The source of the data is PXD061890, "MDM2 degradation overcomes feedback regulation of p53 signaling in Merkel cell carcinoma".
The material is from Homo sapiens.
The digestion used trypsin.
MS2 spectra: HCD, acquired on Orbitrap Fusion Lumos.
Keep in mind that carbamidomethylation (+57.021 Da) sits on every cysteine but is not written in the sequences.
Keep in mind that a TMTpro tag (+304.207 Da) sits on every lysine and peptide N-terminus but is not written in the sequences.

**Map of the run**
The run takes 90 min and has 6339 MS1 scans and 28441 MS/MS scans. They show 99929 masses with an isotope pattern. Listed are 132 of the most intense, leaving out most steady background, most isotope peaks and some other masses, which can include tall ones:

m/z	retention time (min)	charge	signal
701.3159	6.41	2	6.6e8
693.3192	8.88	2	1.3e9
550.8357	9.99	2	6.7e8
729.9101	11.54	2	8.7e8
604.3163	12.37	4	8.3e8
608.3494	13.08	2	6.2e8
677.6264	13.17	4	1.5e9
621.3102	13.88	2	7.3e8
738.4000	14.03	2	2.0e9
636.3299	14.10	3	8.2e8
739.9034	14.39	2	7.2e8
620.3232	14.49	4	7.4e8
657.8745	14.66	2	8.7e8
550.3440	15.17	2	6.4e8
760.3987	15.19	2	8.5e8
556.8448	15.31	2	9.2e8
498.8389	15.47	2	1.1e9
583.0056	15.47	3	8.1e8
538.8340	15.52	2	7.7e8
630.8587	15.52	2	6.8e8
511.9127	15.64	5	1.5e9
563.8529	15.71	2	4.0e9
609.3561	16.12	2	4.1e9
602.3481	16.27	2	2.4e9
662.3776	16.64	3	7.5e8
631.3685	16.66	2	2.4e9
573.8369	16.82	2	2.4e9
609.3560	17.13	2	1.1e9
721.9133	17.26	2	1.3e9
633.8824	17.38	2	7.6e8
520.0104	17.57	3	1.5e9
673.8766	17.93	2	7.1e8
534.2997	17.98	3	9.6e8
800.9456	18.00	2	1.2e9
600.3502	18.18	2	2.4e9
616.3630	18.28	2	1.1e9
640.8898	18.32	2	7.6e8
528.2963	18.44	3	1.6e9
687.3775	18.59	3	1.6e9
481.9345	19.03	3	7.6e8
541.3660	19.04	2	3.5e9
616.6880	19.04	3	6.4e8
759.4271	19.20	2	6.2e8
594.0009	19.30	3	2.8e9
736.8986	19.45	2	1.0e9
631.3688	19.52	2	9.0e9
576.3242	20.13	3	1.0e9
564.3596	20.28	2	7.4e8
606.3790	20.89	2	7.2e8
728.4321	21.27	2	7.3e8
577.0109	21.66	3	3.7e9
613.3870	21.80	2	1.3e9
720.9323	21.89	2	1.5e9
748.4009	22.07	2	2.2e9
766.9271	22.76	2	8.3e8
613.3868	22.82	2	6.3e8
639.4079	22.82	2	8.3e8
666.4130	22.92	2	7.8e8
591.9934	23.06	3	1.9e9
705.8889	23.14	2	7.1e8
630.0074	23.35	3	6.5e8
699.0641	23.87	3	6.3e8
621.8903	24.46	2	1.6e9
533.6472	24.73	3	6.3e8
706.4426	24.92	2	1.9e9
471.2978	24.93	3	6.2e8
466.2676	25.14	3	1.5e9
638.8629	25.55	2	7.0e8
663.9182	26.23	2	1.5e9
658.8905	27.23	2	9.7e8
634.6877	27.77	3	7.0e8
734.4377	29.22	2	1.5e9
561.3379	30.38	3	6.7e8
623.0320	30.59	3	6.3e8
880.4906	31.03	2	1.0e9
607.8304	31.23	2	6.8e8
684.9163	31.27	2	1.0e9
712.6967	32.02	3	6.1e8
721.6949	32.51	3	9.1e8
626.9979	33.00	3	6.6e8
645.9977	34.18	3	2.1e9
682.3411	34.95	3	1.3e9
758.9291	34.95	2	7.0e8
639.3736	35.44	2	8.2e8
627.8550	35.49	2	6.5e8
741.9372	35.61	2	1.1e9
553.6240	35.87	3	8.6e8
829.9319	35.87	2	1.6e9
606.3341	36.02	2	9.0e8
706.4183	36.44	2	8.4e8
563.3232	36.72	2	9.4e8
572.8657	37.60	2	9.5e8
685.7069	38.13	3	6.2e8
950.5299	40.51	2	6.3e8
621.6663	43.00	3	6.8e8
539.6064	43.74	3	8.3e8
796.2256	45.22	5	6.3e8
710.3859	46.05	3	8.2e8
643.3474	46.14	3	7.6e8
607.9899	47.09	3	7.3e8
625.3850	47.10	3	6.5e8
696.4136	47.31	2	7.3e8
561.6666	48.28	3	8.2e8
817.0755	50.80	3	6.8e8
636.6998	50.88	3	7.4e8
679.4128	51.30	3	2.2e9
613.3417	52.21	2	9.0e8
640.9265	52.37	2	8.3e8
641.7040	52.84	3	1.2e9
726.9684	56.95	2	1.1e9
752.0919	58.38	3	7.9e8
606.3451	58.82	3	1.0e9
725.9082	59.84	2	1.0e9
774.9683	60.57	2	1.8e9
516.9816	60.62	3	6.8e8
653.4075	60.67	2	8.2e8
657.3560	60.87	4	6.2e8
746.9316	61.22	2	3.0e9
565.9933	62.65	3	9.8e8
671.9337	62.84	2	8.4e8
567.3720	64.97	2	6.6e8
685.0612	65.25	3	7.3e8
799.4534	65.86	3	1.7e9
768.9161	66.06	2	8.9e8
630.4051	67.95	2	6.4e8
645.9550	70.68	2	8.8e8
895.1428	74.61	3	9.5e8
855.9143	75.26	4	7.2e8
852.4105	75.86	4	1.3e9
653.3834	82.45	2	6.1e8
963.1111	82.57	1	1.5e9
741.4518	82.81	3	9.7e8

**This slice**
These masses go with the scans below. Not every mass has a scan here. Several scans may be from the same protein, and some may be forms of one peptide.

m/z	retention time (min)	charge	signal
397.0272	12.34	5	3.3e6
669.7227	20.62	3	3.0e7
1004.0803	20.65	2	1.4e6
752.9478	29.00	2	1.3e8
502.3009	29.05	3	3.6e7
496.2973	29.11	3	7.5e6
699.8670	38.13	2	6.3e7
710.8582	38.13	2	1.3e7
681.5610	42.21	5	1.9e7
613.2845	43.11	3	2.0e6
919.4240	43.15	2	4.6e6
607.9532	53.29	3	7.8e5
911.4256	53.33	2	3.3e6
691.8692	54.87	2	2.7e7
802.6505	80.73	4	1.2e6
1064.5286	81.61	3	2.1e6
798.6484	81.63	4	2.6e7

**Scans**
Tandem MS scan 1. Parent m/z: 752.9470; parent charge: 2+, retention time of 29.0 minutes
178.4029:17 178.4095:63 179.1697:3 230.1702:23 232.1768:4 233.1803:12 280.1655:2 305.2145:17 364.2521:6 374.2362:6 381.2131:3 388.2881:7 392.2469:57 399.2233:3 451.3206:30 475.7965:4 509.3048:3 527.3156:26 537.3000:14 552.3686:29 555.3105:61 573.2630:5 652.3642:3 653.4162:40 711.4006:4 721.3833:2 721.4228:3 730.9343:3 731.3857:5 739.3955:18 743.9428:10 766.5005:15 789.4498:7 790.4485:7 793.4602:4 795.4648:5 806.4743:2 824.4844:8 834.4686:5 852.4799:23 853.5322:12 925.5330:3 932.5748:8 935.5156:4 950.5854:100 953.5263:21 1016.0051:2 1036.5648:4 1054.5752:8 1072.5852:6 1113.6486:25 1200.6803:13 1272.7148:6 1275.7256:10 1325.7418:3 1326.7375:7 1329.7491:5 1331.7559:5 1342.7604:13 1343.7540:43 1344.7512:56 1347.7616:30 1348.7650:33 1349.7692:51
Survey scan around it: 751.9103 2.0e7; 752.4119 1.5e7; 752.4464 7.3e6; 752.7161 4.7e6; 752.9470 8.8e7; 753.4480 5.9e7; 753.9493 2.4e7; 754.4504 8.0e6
Best hit: SYPSLTTK 99%
From: 116 kDa U5 small nuclear ribonucleoprotein component (EFTUD2, Q15029)
Peaks accounted for: whole tag 305.2145 | a1 364.2521 | b1 392.2469 | internal PSLT 399.2233 | y1 451.3206 | y6 2+ 475.7965 | a2 527.3156 | b2-H2O 537.3000 | y2 552.3686 | b2 555.3105 | b3 652.3642 | y3 653.4162 | a4 711.4006 | b4-H2O 721.3833 | b4 739.3955 | precursor-H2O 2+ 743.9428 | y4 766.5005 | a5 824.4844 | b5-H2O 834.4686 | b5 852.4799 | y5 853.5322 | a6 925.5330 | y6-H2O 932.5748 | b6-H2O 935.5156 | y6 950.5854 | b6 953.5263 | b7-H2O 1036.5648 | b7 1054.5752 | y7 1113.6486

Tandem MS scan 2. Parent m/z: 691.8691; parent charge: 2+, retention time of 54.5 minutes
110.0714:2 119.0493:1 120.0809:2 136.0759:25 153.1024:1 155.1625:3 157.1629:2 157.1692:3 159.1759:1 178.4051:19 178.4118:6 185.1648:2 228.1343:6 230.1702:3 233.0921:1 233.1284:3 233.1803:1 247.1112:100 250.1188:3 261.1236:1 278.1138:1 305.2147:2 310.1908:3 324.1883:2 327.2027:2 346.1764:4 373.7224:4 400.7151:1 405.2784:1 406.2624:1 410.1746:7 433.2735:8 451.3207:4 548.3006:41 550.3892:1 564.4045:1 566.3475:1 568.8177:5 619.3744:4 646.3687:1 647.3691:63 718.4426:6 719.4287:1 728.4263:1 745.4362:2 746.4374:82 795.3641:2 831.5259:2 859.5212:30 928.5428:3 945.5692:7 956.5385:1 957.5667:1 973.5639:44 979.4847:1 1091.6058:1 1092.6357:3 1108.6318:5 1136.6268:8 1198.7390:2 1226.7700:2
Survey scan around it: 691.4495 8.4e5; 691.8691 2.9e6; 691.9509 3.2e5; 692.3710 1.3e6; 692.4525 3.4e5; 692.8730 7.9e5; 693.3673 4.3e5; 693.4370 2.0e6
Best hit: QDVVLNYPM 99%
From: 116 kDa U5 small nuclear ribonucleoprotein component (EFTUD2, Q15029)
Peaks accounted for: Imm-Y 136.0759 | internal LN 228.1343 | internal YP-CO 233.1284 | y2 247.1112 | internal NY-CO 250.1188 | internal YP 261.1236 | internal NY 278.1138 | whole tag 305.2147 | internal VLN 327.2027 | a1 405.2784 | y3 410.1746 | b1 433.2735 | b2 548.3006 | a3 619.3744 | b3 647.3691 | a4 718.4426 | b4-H2O 728.4263 | b4 746.4374 | a5 831.5259 | b5 859.5212 | a6 945.5692 | b6-NH3 956.5385 | b6 973.5639 | a7 1108.6318 | b7 1136.6268

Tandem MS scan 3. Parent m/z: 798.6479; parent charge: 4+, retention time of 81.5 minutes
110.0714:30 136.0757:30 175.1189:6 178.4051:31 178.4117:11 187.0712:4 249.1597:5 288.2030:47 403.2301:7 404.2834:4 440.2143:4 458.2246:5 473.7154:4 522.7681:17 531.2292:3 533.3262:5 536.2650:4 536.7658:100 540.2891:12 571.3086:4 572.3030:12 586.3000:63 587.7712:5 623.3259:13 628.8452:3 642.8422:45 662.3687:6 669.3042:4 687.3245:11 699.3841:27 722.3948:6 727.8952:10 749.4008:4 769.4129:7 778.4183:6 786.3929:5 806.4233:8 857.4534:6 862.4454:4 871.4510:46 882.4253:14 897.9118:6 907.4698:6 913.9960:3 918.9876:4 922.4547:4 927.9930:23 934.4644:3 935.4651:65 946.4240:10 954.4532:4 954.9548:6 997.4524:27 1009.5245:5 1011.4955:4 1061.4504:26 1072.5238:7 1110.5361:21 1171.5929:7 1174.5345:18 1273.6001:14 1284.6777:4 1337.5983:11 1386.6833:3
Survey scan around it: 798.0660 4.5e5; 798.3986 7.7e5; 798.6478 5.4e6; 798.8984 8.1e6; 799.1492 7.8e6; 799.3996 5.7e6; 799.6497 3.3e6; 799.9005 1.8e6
Best hit: VEESGEHVILGTGELYLDCVM(ox)HDLR 99%
From: 116 kDa U5 small nuclear ribonucleoprotein component (EFTUD2, Q15029)
Peaks accounted for: Imm-H 110.0714 | Imm-Y 136.0757 | y1 175.1189 | internal GE 187.0712 | y2 288.2030 | y3 403.2301 | b1 404.2834 | y7 2+ 473.7154 | y8 2+ 531.2292 | b2 533.3262 | b7 2+ 536.7658 | y4 540.2891 | b8 2+ 586.3000 | y9 2+ 587.7712 | y5-CH4SO 623.3259 | b9 2+ 642.8422 | b3 662.3687 | y10 2+ 669.3042 | y5 687.3245 | b10 2+ 699.3841 | y6-CH4SO 722.3948 | b11 2+ 727.8952 | b4 749.4008 | b12-H2O 2+ 769.4129 | b12 2+ 778.4183 | y6 786.3929 | b5 806.4233 | b14-H2O 2+ 862.4454 | b14 2+ 871.4510 | y7-CH4SO 882.4253 | y15 2+ 897.9118 | a6 907.4698 | b15-H2O 2+ 918.9876 | y16-CH4SO 2+ 922.4547 | b15 2+ 927.9930 | b6 935.4651 | y7 946.4240 | y16 2+ 954.4532 | y16 2+ isotope 954.9548 | y8-CH4SO 997.4524 | b16 2+ 1009.5245 | y8 1061.4504 | b7 1072.5238 | y9-CH4SO 1110.5361 | b8 1171.5929 | y9 1174.5345 | y10-CH4SO 1273.6001 | b9 1284.6777 | y10 1337.5983 | y11-CH4SO 1386.6833

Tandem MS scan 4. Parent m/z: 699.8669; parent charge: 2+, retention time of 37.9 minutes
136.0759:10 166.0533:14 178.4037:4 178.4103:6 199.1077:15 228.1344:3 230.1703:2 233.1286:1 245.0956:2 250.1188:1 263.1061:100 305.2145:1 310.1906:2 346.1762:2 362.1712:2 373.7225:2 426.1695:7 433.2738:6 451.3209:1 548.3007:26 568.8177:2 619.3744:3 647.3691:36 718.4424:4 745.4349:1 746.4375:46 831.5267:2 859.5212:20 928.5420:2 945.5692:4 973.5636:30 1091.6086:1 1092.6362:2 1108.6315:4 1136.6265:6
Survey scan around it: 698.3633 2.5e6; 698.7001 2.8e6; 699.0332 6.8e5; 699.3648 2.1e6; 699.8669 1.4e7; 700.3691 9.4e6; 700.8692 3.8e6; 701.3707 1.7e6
Relative to scan 2, this peptide measures about 16.00 Da heavier. Recurring here: that scan's b1, b2, b3, b4, b5, b6 and b7. Moved by the same mass: that scan's y2 to 263.1061, y3 to 426.1695.
Best hit: QDVVLNYPM(ox) 99%
From: 116 kDa U5 small nuclear ribonucleoprotein component (EFTUD2, Q15029)
Peaks accounted for: Imm-Y 136.0759 | y1 166.0533 | y2-CH4SO 199.1077 | internal LN 228.1344 | y2-H2O 245.0956 | y2 263.1061 | whole tag 305.2145 | y3-CH4SO 362.1712 | y3 426.1695 | b1 433.2738 | b2 548.3007 | a3 619.3744 | b3 647.3691 | a4 718.4424 | b4 746.4375 | a5 831.5267 | b5 859.5212 | a6 945.5692 | b6 973.5636 | a7 1108.6315 | b7 1136.6265

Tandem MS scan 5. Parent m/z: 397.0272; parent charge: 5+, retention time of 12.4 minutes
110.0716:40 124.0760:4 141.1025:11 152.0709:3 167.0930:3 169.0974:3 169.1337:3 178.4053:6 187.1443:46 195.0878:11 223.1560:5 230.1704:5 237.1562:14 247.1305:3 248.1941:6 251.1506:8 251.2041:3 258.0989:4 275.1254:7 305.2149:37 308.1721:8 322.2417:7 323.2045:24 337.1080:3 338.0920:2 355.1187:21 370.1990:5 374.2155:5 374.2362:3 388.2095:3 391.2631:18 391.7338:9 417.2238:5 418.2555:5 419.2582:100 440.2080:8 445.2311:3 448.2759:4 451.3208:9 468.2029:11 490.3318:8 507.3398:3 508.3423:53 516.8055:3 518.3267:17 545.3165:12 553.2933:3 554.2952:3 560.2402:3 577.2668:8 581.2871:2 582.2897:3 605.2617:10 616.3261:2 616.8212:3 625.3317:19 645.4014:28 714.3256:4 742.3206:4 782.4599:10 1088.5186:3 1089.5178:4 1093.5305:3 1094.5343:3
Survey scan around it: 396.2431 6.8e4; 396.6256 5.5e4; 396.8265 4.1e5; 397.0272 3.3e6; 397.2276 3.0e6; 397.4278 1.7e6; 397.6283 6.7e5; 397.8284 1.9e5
Best hit: NVTLCGHLHHGK 99%
From: 116 kDa U5 small nuclear ribonucleoprotein component (EFTUD2, Q15029)
Peaks accounted for: Imm-H 110.0716 | internal GH-CO 167.0930 | internal GH 195.0878 | internal HL-CO 223.1560 | internal HH-CO 247.1305 | internal HL 251.1506 | internal HH 275.1254 | whole tag 305.2149 | internal GHL 308.1721 | y3 2+ 323.2045 | internal CGH 355.1187 | internal HLH 388.2095 | a1 391.2631 | y4 2+ 391.7338 | y8 3+ 417.2238 | b1 419.2582 | internal GHLH 445.2311 | y5 2+ 448.2759 | y1 451.3208 | internal LCGH 468.2029 | a2 490.3318 | y2 508.3423 | y6 2+ 516.8055 | b2 518.3267 | y7 2+ 545.3165 | y8-NH3 2+ 616.8212 | y8 2+ 625.3317 | y3 645.4014 | y4 782.4599

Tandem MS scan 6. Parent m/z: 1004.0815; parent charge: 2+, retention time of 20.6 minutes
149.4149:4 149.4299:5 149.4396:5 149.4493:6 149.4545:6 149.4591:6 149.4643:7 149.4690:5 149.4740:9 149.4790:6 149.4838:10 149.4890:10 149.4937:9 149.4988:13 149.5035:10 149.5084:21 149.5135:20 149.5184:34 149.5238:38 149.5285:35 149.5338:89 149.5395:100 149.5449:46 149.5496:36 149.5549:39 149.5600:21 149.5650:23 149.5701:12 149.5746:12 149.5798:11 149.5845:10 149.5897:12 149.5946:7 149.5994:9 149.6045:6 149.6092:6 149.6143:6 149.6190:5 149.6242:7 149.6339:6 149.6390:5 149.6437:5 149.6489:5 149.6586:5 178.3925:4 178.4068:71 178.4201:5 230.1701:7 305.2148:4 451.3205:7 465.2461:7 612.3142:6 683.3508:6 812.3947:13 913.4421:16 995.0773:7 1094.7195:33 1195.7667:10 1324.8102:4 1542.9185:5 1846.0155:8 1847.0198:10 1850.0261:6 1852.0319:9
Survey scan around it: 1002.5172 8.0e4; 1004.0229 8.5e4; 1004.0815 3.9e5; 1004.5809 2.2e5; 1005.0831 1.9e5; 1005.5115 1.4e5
Best hit: CFAETPNKK 90%
From: 116 kDa U5 small nuclear ribonucleoprotein component (EFTUD2, Q15029)
Peaks accounted for: whole tag 305.2148 | y1 451.3205 | b1 465.2461 | b2 612.3142 | b3 683.3508 | b4 812.3947 | b5 913.4421 | precursor-H2O 2+ 995.0773 | y4 1094.7195 | y5 1195.7667 | y6 1324.8102 | y8 1542.9185

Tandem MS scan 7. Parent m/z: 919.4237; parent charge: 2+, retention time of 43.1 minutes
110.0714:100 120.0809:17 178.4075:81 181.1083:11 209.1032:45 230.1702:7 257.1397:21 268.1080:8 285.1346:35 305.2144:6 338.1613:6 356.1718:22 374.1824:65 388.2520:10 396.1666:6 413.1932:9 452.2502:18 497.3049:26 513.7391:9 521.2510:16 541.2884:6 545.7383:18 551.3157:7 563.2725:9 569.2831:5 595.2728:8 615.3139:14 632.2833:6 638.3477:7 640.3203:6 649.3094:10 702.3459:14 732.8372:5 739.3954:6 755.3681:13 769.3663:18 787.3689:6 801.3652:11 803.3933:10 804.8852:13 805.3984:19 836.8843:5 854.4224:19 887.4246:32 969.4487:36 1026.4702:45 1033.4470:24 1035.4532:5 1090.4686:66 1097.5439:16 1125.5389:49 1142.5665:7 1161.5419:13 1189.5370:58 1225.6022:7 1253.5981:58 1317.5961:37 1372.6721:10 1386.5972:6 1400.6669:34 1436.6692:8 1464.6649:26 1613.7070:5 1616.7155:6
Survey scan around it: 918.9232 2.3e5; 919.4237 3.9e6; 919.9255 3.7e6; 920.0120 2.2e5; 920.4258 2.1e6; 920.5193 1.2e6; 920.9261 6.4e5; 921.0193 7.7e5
Best hit: M(ox)YSTDDGVQFHAF 99%
From: 116 kDa U5 small nuclear ribonucleoprotein component (EFTUD2, Q15029)
Peaks accounted for: Imm-H 110.0714 | Imm-F 120.0809 | internal HA-CO 181.1083 | internal HA 209.1032 | internal FH-CO 257.1397 | internal FH 285.1346 | whole tag 305.2144 | y3-H2O 356.1718 | y3 374.1824 | internal QFH 413.1932 | b1 452.2502 | y4 521.2510 | b2-CH4SO 551.3157 | b2 615.3139 | y5-NH3 632.2833 | b3-CH4SO 638.3477 | y5 649.3094 | b3 702.3459 | b4-CH4SO 739.3954 | b11 2+ 801.3652 | b4 803.3933 | y7 805.3984 | b12 2+ 836.8843 | b5-CH4SO 854.4224 | precursor-CH4SO 2+ 887.4246 | b6-CH4SO 969.4487 | b7-CH4SO 1026.4702 | b6 1033.4470 | y9 1035.4532 | b7 1090.4686 | b8-CH4SO 1125.5389 | a8 1161.5419 | b8 1189.5370 | b9-CH4SO 1253.5981 | b9 1317.5961 | y12 1386.5972 | b10-CH4SO 1400.6669 | a10 1436.6692 | b10 1464.6649

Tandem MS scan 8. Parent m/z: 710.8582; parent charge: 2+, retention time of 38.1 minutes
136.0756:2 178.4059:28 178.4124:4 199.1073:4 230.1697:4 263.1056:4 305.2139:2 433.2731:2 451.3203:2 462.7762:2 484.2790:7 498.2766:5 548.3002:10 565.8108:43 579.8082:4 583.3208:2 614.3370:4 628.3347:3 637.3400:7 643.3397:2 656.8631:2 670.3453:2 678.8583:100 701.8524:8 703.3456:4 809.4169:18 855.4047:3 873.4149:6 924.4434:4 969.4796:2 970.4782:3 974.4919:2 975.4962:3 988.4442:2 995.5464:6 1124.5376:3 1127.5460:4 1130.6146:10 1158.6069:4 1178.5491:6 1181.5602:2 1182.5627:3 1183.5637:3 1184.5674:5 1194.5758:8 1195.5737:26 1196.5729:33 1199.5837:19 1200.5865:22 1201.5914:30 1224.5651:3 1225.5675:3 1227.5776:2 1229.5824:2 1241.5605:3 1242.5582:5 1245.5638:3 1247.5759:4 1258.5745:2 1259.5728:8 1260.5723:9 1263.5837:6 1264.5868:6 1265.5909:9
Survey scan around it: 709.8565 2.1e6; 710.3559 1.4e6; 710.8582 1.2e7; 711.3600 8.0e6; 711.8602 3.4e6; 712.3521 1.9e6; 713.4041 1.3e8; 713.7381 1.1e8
Best hit: unidentified

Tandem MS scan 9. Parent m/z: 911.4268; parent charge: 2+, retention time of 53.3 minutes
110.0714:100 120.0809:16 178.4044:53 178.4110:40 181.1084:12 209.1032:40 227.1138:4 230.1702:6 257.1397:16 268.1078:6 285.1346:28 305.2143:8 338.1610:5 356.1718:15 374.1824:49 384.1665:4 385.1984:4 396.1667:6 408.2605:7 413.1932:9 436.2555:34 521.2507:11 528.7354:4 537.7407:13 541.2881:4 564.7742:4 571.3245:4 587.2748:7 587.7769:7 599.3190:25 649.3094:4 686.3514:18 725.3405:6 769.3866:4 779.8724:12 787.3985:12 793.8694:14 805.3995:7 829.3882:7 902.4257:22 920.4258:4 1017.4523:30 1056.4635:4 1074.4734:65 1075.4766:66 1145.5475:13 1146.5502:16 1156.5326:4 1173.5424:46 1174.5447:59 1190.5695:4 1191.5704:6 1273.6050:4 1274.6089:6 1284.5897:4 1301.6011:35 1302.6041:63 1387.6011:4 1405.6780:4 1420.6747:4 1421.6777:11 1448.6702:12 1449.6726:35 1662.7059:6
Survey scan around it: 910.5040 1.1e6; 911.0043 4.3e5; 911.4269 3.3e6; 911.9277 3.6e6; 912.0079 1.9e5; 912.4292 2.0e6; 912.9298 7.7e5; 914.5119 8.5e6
Against scan 7, this peptide measures about 15.99 Da lighter. The peaks in common include that scan's y3, y4, y5 and y7. Shifted by that mass: scan 7's b1 to 436.2555, b2 to 599.3190, b3 to 686.3514, b4 to 787.3985, b6 to 1017.4523.
Best hit: MYSTDDGVQFHAF 99%
From: 116 kDa U5 small nuclear ribonucleoprotein component (EFTUD2, Q15029)
Peaks accounted for: Imm-H 110.0714 | Imm-F 120.0809 | internal HA-CO 181.1084 | internal HA 209.1032 | internal FH-CO 257.1397 | internal FH 285.1346 | whole tag 305.2143 | y3-H2O 356.1718 | y3 374.1824 | a1 408.2605 | internal QFH 413.1932 | b1 436.2555 | y4 521.2507 | a2 571.3245 | b2 599.3190 | y5 649.3094 | b3 686.3514 | b4-H2O 769.3866 | b4 787.3985 | y7 805.3995 | b5 902.4257 | y8 920.4258 | b6 1017.4523 | b7-H2O 1056.4635 | b7 1074.4734 | b7 isotope 1075.4766 | a8 1145.5475 | a8 isotope 1146.5502 | b8 1173.5424 | b8 isotope 1174.5447 | a9 1273.6050 | a9 isotope 1274.6089 | b9 1301.6011 | a10 1420.6747 | b10 1448.6702

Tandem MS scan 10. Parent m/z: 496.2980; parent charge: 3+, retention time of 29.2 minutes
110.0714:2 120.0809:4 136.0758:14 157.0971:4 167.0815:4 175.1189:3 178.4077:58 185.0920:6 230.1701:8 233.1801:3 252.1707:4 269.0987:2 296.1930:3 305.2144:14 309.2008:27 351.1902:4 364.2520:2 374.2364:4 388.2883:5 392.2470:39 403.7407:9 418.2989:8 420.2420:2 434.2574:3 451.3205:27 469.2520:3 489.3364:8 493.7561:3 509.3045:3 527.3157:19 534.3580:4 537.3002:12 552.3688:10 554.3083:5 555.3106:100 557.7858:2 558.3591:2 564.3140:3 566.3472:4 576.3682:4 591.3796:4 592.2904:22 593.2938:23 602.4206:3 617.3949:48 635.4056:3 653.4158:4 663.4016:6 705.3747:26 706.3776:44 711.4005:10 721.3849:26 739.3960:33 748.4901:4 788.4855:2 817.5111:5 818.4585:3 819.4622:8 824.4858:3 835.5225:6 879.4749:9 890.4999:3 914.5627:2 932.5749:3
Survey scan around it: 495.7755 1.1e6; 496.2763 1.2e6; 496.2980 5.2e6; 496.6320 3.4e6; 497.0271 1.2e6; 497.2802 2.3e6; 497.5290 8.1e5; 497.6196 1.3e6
Compared with scan 1, this peptide measures about 18.01 Da lighter. Recurring here: that scan's b1, b2, b4, y1 and y2. Moved by the same mass: scan 1's y3 to 635.4056, y4 to 748.4901, y5 to 835.5225, y6 to 932.5749.
Best hit: SYPSLT(-h2o)TK 65%; anything else 35%
From: 116 kDa U5 small nuclear ribonucleoprotein component (EFTUD2, Q15029), if the peptide is right
Peaks accounted for: Imm-Y 136.0758 | internal PS-CO 157.0971 | internal PS-H2O 167.0815 | internal PS 185.0920 | whole tag 305.2144 | y3-H2O 2+ 309.2008 | a1 364.2520 | b1 392.2470 | y1 451.3205 | a2 527.3157 | y2-H2O 534.3580 | b2-H2O 537.3002 | y2 552.3688 | b2 555.3106 | y3-H2O 617.3949 | y3 635.4056 | a4 711.4005 | b4-H2O 721.3849 | b4 739.3960 | y4 748.4901 | y5-H2O 817.5111 | y5 835.5225 | y6-H2O 914.5627 | y6 932.5749

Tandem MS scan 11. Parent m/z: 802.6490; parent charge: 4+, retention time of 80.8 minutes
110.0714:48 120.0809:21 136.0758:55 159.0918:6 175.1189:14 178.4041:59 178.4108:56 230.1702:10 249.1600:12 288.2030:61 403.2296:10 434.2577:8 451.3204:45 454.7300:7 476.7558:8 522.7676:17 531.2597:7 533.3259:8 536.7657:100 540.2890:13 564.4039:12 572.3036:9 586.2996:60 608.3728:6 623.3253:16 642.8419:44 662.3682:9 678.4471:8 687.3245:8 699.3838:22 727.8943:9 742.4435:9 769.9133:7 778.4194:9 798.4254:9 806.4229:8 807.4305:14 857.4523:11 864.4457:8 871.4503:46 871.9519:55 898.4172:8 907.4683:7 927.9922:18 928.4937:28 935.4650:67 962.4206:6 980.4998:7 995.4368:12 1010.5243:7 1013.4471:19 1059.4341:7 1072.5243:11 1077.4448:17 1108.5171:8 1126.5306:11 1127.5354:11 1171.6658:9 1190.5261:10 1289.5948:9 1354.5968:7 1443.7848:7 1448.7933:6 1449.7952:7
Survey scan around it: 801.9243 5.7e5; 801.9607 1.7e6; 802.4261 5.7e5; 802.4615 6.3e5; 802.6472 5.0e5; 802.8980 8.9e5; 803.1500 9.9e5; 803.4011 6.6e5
Against scan 3, this peptide measures about 16.00 Da heavier. The peaks in common include that scan's b11 2+, b12 2+, b14 2+, b15 2+, y1, y2, y3 and y4. Moved by the same mass: scan 3's y7 to 962.4206, y8 to 1077.4448, y9 to 1190.5261.
Best hit: VEESGEHVILGTGELYLDCVM(diox)HDLR 90%
From: 116 kDa U5 small nuclear ribonucleoprotein component (EFTUD2, Q15029)
Peaks accounted for: Imm-H 110.0714 | Imm-Y 136.0758 | y1 175.1189 | y2 288.2030 | y3 403.2296 | b2 533.3259 | b7 2+ 536.7657 | y4 540.2890 | b8 2+ 586.2996 | b9 2+ 642.8419 | b3 662.3682 | b10 2+ 699.3838 | b11 2+ 727.8943 | b12 2+ 778.4194 | b5 806.4229 | b14 2+ 871.4503 | b14 2+ isotope 871.9519 | a6 907.4683 | b15 2+ 927.9922 | b15 2+ isotope 928.4937 | b6 935.4650 | y7 962.4206 | y8-H2O 1059.4341 | b7 1072.5243 | y8 1077.4448 | y9 1190.5261

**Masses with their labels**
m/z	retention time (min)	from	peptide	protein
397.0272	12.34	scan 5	NVTLCGHLHHGK	EFTUD2
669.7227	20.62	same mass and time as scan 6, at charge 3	CFAETPNKK	EFTUD2
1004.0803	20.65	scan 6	CFAETPNKK	EFTUD2
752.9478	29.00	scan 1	SYPSLTTK	EFTUD2
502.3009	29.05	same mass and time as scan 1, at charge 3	SYPSLTTK	EFTUD2
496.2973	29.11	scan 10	SYPSLT(-h2o)TK (uncertain)	EFTUD2, if the peptide is right
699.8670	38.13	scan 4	QDVVLNYPM(ox)	EFTUD2
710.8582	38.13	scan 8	unknown	-
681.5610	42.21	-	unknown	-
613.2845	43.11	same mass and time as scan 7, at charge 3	M(ox)YSTDDGVQFHAF	EFTUD2
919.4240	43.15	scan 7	M(ox)YSTDDGVQFHAF	EFTUD2
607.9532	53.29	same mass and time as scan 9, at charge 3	MYSTDDGVQFHAF	EFTUD2
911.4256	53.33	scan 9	MYSTDDGVQFHAF	EFTUD2
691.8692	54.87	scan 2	QDVVLNYPM	EFTUD2
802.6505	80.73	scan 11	VEESGEHVILGTGELYLDCVM(diox)HDLR	EFTUD2
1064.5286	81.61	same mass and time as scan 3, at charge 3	VEESGEHVILGTGELYLDCVM(ox)HDLR	EFTUD2
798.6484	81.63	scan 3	VEESGEHVILGTGELYLDCVM(ox)HDLR	EFTUD2

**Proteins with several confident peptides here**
- Scans 1, 2, 3, 4, 5, 6, 7, 9 and 11: 6 peptides of 116 kDa U5 small nuclear ribonucleoprotein component (EFTUD2, Q15029). These scans cover residues 131-142, 481-493, 613-645, 674-682 and 964-972 of its 972 residues. Scan 10 may belong here too.